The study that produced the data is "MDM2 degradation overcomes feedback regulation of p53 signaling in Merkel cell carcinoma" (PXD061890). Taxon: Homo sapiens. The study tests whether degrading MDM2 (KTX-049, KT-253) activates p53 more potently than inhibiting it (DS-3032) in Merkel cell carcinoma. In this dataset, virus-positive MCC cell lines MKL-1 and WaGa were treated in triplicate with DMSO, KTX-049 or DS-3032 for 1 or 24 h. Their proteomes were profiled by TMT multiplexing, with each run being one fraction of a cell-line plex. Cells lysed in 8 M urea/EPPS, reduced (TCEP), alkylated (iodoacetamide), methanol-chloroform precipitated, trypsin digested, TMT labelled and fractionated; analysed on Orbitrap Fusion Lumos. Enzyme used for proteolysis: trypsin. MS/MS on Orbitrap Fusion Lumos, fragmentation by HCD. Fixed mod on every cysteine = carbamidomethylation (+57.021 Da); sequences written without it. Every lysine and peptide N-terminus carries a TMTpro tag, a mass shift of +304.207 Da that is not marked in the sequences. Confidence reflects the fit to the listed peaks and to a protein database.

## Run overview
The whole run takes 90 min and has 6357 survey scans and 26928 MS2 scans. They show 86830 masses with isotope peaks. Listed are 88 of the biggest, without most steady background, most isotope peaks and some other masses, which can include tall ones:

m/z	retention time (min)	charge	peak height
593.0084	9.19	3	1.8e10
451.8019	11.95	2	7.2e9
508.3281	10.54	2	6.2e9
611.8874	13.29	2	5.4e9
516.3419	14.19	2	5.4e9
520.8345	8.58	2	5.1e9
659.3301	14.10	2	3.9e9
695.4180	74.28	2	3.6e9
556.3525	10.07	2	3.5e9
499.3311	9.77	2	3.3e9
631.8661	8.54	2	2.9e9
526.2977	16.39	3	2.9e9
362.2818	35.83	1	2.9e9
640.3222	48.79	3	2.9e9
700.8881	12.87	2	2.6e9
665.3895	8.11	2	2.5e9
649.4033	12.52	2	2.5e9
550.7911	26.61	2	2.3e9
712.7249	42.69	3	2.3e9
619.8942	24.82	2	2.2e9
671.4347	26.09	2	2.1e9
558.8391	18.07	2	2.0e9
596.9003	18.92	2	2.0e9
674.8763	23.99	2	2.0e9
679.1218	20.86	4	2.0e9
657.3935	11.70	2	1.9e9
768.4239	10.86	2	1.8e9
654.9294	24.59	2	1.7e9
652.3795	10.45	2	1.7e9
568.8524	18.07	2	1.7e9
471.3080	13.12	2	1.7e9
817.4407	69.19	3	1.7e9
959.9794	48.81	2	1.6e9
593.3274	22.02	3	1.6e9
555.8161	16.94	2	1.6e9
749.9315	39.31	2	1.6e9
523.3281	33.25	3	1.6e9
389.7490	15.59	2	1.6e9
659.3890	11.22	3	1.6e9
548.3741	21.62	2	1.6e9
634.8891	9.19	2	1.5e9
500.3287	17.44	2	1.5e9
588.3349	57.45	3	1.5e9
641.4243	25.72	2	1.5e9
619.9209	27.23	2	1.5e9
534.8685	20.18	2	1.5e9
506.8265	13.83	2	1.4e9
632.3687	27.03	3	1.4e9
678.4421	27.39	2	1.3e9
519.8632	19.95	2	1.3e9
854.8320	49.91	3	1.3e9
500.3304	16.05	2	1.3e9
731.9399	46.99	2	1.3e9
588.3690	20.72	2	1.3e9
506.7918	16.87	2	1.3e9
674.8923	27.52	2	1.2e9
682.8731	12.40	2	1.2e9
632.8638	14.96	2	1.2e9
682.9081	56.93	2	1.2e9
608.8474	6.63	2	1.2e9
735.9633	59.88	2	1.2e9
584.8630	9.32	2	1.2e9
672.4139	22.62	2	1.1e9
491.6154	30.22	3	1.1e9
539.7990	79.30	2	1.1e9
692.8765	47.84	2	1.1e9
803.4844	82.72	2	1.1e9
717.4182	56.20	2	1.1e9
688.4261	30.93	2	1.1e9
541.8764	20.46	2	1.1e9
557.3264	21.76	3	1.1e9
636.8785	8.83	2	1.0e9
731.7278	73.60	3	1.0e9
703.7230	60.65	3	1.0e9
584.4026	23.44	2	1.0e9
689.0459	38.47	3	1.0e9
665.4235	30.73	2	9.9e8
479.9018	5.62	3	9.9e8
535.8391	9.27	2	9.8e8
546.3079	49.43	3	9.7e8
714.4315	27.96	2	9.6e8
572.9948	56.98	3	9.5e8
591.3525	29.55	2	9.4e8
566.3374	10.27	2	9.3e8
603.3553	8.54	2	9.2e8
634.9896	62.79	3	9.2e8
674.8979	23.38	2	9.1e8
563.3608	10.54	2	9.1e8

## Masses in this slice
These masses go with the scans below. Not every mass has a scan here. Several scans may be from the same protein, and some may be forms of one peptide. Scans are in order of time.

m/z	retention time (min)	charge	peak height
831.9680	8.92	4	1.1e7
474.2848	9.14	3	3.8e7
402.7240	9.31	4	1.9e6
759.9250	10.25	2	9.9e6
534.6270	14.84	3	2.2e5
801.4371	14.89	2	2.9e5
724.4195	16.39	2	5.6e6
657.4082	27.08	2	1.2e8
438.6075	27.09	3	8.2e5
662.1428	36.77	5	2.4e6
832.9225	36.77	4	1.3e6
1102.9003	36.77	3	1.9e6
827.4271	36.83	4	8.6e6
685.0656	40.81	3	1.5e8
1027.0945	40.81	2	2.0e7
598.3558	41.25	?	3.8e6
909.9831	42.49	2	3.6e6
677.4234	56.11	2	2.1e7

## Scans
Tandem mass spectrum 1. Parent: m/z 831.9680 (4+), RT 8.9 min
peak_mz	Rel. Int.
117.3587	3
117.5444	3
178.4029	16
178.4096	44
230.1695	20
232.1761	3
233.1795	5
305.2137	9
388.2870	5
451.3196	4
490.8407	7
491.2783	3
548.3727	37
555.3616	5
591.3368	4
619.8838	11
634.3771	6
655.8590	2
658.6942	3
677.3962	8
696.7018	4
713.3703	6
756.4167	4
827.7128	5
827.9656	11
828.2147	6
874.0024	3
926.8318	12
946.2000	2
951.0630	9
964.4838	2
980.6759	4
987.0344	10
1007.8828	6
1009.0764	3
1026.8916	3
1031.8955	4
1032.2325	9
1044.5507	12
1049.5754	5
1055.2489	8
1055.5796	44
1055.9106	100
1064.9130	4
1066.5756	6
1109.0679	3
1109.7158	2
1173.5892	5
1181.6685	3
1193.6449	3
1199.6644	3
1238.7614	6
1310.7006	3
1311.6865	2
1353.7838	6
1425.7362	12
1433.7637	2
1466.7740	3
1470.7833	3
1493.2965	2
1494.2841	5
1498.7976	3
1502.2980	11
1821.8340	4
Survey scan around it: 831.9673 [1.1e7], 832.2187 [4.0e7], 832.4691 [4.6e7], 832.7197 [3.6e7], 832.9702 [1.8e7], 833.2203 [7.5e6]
Call: GEKEEENKDDEEKPK
Conf.: almost certain, 99%
Protein: Putative heat shock protein HSP 90-beta 2 (HSP90AB2P, Q58FF8)
Annotation: 305.2137 = cleaved tag; 451.3196 = y1; 490.8407 = y3(2+); 491.2783 = b2; 548.3727 = y2; 555.3616 = y4(2+); 591.3368 = b5(2+); 619.8838 = y5(2+); 634.3771 = y8(3+); 655.8590 = b6(2+); 677.3962 = y6(2+); 827.7128 = prec-NH3(4+); 827.9656 = prec-NH3(4+) M+1; 828.2147 = prec-NH3(4+) M+2; 951.0630 = y8(2+); 980.6759 = y3; 1109.7158 = y4; 1181.6685 = b5; 1238.7614 = y5; 1310.7006 = b6; 1353.7838 = y6

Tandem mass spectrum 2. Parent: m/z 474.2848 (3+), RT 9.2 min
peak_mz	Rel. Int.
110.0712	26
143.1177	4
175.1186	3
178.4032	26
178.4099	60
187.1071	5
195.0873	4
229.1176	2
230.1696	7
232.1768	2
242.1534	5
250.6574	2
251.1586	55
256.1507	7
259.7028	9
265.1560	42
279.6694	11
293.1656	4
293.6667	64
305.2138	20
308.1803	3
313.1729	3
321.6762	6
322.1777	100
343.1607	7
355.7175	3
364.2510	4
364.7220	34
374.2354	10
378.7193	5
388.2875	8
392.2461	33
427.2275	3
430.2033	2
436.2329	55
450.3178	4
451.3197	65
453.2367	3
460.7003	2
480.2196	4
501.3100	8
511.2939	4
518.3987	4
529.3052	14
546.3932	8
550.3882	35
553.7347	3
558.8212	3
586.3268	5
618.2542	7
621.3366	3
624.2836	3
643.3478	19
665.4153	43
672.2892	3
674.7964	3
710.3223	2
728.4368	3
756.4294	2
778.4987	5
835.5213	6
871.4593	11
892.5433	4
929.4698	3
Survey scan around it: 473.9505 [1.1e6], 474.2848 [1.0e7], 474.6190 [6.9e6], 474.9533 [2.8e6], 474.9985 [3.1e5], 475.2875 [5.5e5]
Call: SHGGIDVK
Conf.: almost certain, 99%
Protein: Putative phospholipase B-like 2 (PLBD2, Q8NHP8)
Annotation: 110.0712 = imm(H); 195.0873 = int HG; 229.1176 = int ID; 256.1507 = b2-H2O(2+); 265.1560 = b2(2+); 293.6667 = b3(2+); 305.2138 = cleaved tag; 313.1729 = b4-H2O(2+); 322.1777 = b4(2+); 343.1607 = int GGID; 364.2510 = a1; 378.7193 = b5(2+); 392.2461 = b1; 427.2275 = b6-H2O(2+); 436.2329 = b6(2+); 451.3197 = y1; 501.3100 = a2; 511.2939 = b2-H2O; 529.3052 = b2; 550.3882 = y2; 586.3268 = b3; 643.3478 = b4; 665.4153 = y3; 728.4368 = a5; 756.4294 = b5; 778.4987 = y4; 835.5213 = y5; 871.4593 = b6; 892.5433 = y6

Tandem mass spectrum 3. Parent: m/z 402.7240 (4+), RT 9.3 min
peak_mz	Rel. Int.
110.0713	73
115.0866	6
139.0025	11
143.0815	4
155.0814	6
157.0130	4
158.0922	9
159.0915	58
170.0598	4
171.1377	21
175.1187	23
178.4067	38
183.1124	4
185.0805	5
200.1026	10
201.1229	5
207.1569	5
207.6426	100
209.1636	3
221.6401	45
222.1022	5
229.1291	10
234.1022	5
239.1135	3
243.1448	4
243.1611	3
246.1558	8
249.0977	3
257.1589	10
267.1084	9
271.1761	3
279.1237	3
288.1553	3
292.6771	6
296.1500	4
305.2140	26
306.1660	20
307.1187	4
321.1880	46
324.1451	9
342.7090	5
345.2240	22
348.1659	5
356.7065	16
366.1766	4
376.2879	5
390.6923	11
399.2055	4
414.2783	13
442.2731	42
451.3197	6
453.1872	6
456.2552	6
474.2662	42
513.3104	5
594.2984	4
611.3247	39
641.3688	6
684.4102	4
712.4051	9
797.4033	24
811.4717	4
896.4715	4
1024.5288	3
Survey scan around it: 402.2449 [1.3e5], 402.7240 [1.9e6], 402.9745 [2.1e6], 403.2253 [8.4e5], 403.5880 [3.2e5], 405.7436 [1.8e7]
Call: HAAGAVWHEVAR
Conf.: almost certain, 99%
Protein: Coiled-coil domain-containing protein 85C (CCDC85C, A6NKD9)
Annotation: 110.0713 = imm(H); 115.0866 = int AA-CO; 143.0815 = int AA; 158.0922 = y1-NH3; 159.0915 = imm(W); 175.1187 = y1; 200.1026 = int AAG; 221.6401 = b1(2+); 229.1291 = y2-NH3; 239.1135 = int HE-CO; 246.1558 = y2; 249.0977 = int HE-H2O; 257.1589 = b2(2+); 267.1084 = int HE; 292.6771 = b3(2+); 296.1500 = int WH-CO; 305.2140 = cleaved tag; 306.1660 = y5(2+); 321.1880 = b4(2+); 324.1451 = int WH; 345.2240 = y3; 348.1659 = int HEV-H2O; 356.7065 = b5(2+); 366.1766 = int HEV; 390.6923 = y6-NH3(2+); 399.2055 = y6(2+); 414.2783 = a1; 442.2731 = b1; 453.1872 = int WHE; 456.2552 = y4-H2O; 474.2662 = y4; 513.3104 = b2; 594.2984 = y5-NH3; 611.3247 = y5; 641.3688 = b4; 684.4102 = a5; 712.4051 = b5; 797.4033 = y6; 811.4717 = b6; 896.4715 = y7; 1024.5288 = y9

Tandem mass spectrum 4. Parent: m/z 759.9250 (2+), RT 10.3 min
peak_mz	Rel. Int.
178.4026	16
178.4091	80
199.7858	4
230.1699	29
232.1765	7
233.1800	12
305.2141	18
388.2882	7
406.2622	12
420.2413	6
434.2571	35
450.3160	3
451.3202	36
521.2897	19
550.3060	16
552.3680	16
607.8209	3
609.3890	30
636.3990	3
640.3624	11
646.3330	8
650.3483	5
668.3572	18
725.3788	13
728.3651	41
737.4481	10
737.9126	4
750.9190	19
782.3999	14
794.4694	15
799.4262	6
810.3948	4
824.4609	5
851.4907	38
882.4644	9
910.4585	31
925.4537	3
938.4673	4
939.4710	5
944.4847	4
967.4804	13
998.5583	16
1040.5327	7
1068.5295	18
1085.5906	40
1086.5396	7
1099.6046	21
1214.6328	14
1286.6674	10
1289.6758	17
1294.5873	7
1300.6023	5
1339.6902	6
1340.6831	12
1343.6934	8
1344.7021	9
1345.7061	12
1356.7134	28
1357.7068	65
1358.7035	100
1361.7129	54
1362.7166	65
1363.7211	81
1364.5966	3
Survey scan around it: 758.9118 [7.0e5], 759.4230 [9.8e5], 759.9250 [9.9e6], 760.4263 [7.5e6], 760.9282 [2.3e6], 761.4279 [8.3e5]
Call: ESFGGQGTK
Conf.: almost certain, 99%
Protein: WD repeat-containing protein 91 (WDR91, A4D1P6)
Annotation: 305.2141 = cleaved tag; 406.2622 = a1; 434.2571 = b1; 451.3202 = y1; 521.2897 = b2; 552.3680 = y2; 609.3890 = y3; 640.3624 = a3; 650.3483 = b3-H2O; 668.3572 = b3; 725.3788 = b4; 737.4481 = y4; 750.9190 = prec-H2O(2+); 782.3999 = b5; 794.4694 = y5; 851.4907 = y6; 882.4644 = a6; 910.4585 = b6; 967.4804 = b7; 998.5583 = y7; 1040.5327 = a8; 1068.5295 = b8; 1085.5906 = y8

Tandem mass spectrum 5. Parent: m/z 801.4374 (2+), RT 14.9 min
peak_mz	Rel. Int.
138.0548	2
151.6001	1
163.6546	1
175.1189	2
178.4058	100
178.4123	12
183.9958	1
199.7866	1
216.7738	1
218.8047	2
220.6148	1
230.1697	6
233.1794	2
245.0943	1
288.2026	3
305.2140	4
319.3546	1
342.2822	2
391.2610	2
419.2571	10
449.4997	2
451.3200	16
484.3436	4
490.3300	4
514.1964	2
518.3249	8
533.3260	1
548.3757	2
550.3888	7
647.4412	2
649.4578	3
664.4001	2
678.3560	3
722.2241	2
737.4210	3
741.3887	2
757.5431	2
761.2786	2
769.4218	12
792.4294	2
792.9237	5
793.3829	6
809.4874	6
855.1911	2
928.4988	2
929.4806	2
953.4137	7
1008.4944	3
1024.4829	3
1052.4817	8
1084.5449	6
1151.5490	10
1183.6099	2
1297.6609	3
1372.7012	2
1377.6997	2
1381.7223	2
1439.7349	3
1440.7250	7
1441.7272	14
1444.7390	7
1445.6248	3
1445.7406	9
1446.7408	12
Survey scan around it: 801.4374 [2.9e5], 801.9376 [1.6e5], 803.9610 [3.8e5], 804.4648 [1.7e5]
Call: NVCDCVVK
Conf.: almost certain, 99%
Protein: Zinc finger matrin-type protein 2 (ZMAT2, Q96NC0)
Annotation: 305.2140 = cleaved tag; 391.2610 = a1; 419.2571 = b1; 451.3200 = y1; 490.3300 = a2; 518.3249 = b2; 550.3888 = y2; 649.4578 = y3; 678.3560 = b3; 792.4294 = prec-H2O(2+); 792.9237 = prec-NH3(2+); 793.3829 = b4; 809.4874 = y4; 953.4137 = b5; 1024.4829 = a6; 1052.4817 = b6; 1084.5449 = y6; 1151.5490 = b7; 1183.6099 = y7

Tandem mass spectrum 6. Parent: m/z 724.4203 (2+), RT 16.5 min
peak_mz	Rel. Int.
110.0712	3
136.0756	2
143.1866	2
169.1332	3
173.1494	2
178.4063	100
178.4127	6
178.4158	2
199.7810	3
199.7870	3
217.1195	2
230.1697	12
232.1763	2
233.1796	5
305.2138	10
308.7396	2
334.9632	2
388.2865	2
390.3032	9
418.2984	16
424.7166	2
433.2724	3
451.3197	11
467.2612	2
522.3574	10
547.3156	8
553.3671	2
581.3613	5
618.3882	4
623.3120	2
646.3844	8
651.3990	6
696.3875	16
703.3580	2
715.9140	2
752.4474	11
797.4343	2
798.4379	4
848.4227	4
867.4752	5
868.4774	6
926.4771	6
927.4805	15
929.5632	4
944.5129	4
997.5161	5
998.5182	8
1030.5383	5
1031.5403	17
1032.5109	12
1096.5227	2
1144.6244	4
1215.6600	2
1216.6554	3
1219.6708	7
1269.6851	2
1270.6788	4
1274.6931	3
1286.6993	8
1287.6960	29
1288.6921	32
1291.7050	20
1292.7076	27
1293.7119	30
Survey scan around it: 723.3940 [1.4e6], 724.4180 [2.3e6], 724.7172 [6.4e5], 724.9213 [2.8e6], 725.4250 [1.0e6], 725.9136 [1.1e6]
Call: LYDTEAK
Conf.: almost certain, 99%
Protein: WD repeat-containing protein 91 (WDR91, A4D1P6)
Annotation: 136.0756 = imm(Y); 305.2138 = cleaved tag; 390.3032 = a1; 418.2984 = b1; 451.3197 = y1; 522.3574 = y2; 553.3671 = a2; 581.3613 = b2; 651.3990 = y3; 696.3875 = b3; 752.4474 = y4; 797.4343 = b4; 867.4752 = y5; 926.4771 = b5; 997.5161 = b6; 1030.5383 = y6

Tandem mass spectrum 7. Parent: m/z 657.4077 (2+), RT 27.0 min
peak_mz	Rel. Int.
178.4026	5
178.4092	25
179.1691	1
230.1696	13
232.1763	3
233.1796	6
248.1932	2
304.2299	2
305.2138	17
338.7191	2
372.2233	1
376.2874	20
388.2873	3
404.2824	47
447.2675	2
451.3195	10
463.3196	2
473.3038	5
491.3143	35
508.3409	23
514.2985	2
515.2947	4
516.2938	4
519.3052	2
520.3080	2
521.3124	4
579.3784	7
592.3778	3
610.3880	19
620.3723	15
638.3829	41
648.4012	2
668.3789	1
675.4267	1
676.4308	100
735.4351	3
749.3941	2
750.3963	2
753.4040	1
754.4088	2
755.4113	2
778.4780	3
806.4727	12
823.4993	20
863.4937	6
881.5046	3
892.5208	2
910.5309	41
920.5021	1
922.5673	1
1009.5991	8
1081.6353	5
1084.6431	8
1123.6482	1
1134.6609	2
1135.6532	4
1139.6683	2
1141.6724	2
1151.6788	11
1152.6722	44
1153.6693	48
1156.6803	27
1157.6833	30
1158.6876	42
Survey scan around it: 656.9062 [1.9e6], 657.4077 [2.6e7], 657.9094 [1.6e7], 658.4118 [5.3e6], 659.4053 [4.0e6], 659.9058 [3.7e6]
Call: VSFPAGK
Conf.: almost certain, 99%
Protein: Putative phospholipase B-like 2 (PLBD2, Q8NHP8)
Annotation: 305.2138 = cleaved tag; 338.7191 = y4(2+); 376.2874 = a1; 404.2824 = b1; 451.3195 = y1; 463.3196 = a2; 473.3038 = b2-H2O; 491.3143 = b2; 508.3409 = y2; 579.3784 = y3; 610.3880 = a3; 620.3723 = b3-H2O; 638.3829 = b3; 648.4012 = prec-H2O(2+); 676.4308 = y4; 735.4351 = b4; 778.4780 = a5; 806.4727 = b5; 823.4993 = y5; 863.4937 = b6; 892.5208 = y6-H2O; 910.5309 = y6

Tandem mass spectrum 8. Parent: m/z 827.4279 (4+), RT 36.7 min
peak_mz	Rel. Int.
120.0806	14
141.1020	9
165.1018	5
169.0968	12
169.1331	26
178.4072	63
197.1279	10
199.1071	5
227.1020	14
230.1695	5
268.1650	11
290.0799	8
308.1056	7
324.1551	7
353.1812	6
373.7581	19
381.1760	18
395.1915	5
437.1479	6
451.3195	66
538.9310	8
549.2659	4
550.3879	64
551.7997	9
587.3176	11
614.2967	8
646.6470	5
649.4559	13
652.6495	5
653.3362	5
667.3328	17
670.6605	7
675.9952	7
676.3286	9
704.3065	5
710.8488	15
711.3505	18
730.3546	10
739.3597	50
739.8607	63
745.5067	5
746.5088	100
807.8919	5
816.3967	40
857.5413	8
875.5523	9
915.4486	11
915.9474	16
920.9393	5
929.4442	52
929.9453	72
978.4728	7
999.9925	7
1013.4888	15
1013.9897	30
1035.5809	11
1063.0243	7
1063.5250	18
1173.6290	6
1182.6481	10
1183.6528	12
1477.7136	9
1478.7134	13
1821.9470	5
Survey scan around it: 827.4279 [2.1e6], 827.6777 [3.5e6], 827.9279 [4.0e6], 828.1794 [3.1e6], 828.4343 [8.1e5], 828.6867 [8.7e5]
Call: SRPNASGGAACSGPGPEPAVFCEPVVK
Conf.: almost certain, 99%
Protein: 2',5'-phosphodiesterase 12 (PDE12, Q6L8Q7)
Annotation: 120.0806 = imm(F); 141.1020 = int PA-CO; 169.0968 = int PA; 169.1331 = int PV-CO; 197.1279 = int PV; 199.1071 = int PE-CO; 227.1020 = int PE; 268.1650 = int PAV; 290.0799 = int CE; 308.1056 = int FC; 324.1551 = int PEP; 373.7581 = y4(2+); 381.1760 = int PGPE; 395.1915 = int PEPA; 437.1479 = int FCE; 451.3195 = y1; 549.2659 = int PGPEPA; 550.3879 = y2; 551.7997 = b9(2+); 587.3176 = b10(2+); 649.4559 = y3; 667.3328 = b11(2+); 704.3065 = int PAVFCE; 710.8488 = b12(2+); 711.3505 = b12(2+) M+1; 730.3546 = b13-H2O(2+); 739.3597 = b13(2+); 739.8607 = b13(2+) M+1; 746.5088 = y4; 816.3967 = b15(2+); 857.5413 = y5-H2O; 875.5523 = y5; 920.9393 = b17-NH3(2+); 929.4442 = b17(2+); 929.9453 = b17(2+) M+1; 1013.4888 = b19(2+); 1013.9897 = b19(2+) M+1; 1035.5809 = y6; 1063.0243 = b20(2+); 1063.5250 = b20(2+) M+1; 1173.6290 = b10; 1182.6481 = y7; 1183.6528 = y7 M+1; 1477.7136 = b13; 1478.7134 = b13 M+1

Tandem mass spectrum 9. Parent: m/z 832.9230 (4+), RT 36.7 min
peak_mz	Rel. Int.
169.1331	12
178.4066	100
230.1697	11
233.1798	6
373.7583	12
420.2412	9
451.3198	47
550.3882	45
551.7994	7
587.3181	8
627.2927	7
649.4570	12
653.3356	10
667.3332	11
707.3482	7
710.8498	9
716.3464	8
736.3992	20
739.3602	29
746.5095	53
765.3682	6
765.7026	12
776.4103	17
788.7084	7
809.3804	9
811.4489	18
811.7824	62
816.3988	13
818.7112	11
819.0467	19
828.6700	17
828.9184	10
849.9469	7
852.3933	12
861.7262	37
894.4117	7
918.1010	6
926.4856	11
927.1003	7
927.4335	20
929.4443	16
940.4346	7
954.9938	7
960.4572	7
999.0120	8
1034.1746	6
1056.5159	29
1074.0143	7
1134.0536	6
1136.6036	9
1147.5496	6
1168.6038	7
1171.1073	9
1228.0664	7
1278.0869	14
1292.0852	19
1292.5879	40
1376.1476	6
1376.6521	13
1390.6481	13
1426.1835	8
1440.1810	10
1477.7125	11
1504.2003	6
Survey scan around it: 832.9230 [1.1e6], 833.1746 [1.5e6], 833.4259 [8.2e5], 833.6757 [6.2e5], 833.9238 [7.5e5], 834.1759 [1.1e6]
Relative to scan 8, this peptide measures about 21.98 Da heavier. The peaks in common include that scan's b13, b13(2+), b15(2+), y1, y2, y3, y4 and y4(2+). Moved by the same mass, divided by the ion's charge: that scan's b17(2+) to 940.4346, b20(2+) to 1074.0143.
Call: SRPNASGGAACSGPGPEPAVFCEPVVK with a sodium ion in place of a proton (+21.982 Da) (unlocalised)
Conf.: highly likely, 90%
Protein: 2',5'-phosphodiesterase 12 (PDE12, Q6L8Q7)
Annotation: 373.7583 = y4(2+); 451.3198 = y1; 550.3882 = y2; 551.7994 = b9(2+); 587.3181 = b10(2+); 649.4570 = y3; 667.3332 = b11(2+); 710.8498 = b12(2+); 739.3602 = b13(2+); 746.5095 = y4; 816.3988 = b15(2+); 828.6700 = prec-NH3(4+); 828.9184 = prec-NH3(4+) M+1; 926.4856 = y14(2+); 940.4346 = b17(2+); 954.9938 = y15(2+); 1074.0143 = b20(2+); 1147.5496 = b21(2+); 1292.0852 = b23(2+); 1292.5879 = b23(2+) M+1; 1477.7125 = b13

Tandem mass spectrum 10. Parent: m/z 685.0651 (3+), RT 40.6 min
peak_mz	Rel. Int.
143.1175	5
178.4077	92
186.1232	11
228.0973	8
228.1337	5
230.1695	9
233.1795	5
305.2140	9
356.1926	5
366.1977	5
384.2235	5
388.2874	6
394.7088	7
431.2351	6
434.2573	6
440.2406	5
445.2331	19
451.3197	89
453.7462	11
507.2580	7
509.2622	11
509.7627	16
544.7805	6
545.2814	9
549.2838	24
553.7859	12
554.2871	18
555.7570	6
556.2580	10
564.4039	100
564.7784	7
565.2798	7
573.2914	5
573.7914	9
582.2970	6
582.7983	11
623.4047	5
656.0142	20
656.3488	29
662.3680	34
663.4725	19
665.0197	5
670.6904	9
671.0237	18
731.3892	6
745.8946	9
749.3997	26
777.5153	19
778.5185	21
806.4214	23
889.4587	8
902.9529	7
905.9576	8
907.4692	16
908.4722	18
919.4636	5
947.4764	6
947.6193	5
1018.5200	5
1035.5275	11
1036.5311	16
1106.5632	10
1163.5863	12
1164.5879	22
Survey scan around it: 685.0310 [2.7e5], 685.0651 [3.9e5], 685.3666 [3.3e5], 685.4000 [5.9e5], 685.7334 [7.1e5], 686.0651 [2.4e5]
Call: EDLSGTQAGLNVIK
Conf.: almost certain, 99%
Protein: Cilia- and flagella-associated protein 298 (CFAP298, P57076)
Annotation: 228.1337 = int LN; 305.2140 = cleaved tag; 356.1926 = int AGLN; 384.2235 = int GLNV; 434.2573 = b1; 451.3197 = y1; 549.2838 = b2; 564.4039 = y2; 662.3680 = b3; 663.4725 = y3; 731.3892 = b4-H2O; 749.3997 = b4; 777.5153 = y4; 806.4214 = b5; 889.4587 = b6-H2O; 907.4692 = b6; 908.4722 = b6 M+1; 947.6193 = y6; 1035.5275 = b7; 1106.5632 = b8; 1163.5863 = b9

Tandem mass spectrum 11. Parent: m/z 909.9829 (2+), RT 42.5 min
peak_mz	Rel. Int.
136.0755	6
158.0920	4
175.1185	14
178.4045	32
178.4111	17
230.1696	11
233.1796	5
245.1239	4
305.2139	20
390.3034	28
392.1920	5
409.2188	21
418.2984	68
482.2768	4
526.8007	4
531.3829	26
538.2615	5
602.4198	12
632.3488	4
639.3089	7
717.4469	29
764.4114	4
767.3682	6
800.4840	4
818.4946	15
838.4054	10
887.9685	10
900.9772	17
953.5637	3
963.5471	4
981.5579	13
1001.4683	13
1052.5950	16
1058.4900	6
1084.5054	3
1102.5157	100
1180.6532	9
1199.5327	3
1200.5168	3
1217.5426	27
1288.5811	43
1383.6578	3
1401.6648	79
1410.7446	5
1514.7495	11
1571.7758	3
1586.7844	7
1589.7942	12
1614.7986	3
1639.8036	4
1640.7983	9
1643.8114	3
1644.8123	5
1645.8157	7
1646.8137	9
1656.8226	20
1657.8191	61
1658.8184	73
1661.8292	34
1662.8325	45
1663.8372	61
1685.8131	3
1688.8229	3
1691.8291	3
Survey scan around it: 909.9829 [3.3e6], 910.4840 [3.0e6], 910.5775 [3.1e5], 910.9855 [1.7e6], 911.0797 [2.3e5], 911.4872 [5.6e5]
Call: ILADTYAQTEFSR
Conf.: almost certain, 99%
Protein: 2',5'-phosphodiesterase 12 (PDE12, Q6L8Q7)
Annotation: 136.0755 = imm(Y); 158.0920 = y1-NH3; 175.1185 = y1; 245.1239 = y2-NH3; 305.2139 = cleaved tag; 390.3034 = a1; 392.1920 = y3-NH3; 409.2188 = y3; 418.2984 = b1; 531.3829 = b2; 538.2615 = y4; 602.4198 = b3; 639.3089 = y5; 717.4469 = b4; 767.3682 = y6; 800.4840 = b5-H2O; 818.4946 = b5; 838.4054 = y7; 900.9772 = prec-H2O(2+); 953.5637 = a6; 963.5471 = b6-H2O; 981.5579 = b6; 1001.4683 = y8; 1052.5950 = b7; 1084.5054 = y9-H2O; 1102.5157 = y9; 1180.6532 = b8; 1199.5327 = y10-H2O; 1200.5168 = y10-NH3; 1217.5426 = y10; 1288.5811 = y11; 1383.6578 = y12-H2O; 1401.6648 = y12; 1410.7446 = b10

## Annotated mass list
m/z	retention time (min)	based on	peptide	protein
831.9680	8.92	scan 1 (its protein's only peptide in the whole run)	GEKEEENKDDEEKPK	HSP90AB2P (rests on one peptide)
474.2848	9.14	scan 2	SHGGIDVK	PLBD2
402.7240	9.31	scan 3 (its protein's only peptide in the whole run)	HAAGAVWHEVAR	CCDC85C (rests on one peptide)
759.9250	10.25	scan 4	ESFGGQGTK	WDR91
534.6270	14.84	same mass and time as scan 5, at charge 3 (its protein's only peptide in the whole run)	NVCDCVVK	ZMAT2 (rests on one peptide)
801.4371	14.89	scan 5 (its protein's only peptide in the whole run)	NVCDCVVK	ZMAT2 (rests on one peptide)
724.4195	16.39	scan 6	LYDTEAK	WDR91
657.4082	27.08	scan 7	VSFPAGK	PLBD2
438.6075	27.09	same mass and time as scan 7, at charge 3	VSFPAGK	PLBD2
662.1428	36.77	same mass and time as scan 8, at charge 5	SRPNASGGAACSGPGPEPAVFCEPVVK	PDE12
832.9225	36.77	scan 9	SRPNASGGAACSGPGPEPAVFCEPVVK and a sodium ion in place of a proton (+21.982 Da), position not fixed by the fragments	PDE12
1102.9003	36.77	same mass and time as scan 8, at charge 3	SRPNASGGAACSGPGPEPAVFCEPVVK	PDE12
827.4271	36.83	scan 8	SRPNASGGAACSGPGPEPAVFCEPVVK	PDE12
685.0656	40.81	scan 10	EDLSGTQAGLNVIK	CFAP298
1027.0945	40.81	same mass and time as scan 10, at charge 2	EDLSGTQAGLNVIK	CFAP298
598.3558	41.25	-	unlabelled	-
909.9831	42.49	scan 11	ILADTYAQTEFSR	PDE12
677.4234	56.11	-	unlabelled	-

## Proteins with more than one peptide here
- Scans 2 and 7: 2 peptides of Putative phospholipase B-like 2 (PLBD2, Q8NHP8). These scans cover residues 200-206 and 527-534 of its 589 residues.
- Scans 4 and 6: 2 peptides of WD repeat-containing protein 91 (WDR91, A4D1P6). These scans cover residues 292-300 and 477-483 of its 747 residues.
- Scans 8, 9 and 11: 2 peptides of 2',5'-phosphodiesterase 12 (PDE12, Q6L8Q7). These scans cover residues 98-124 and 302-314 of its 609 residues.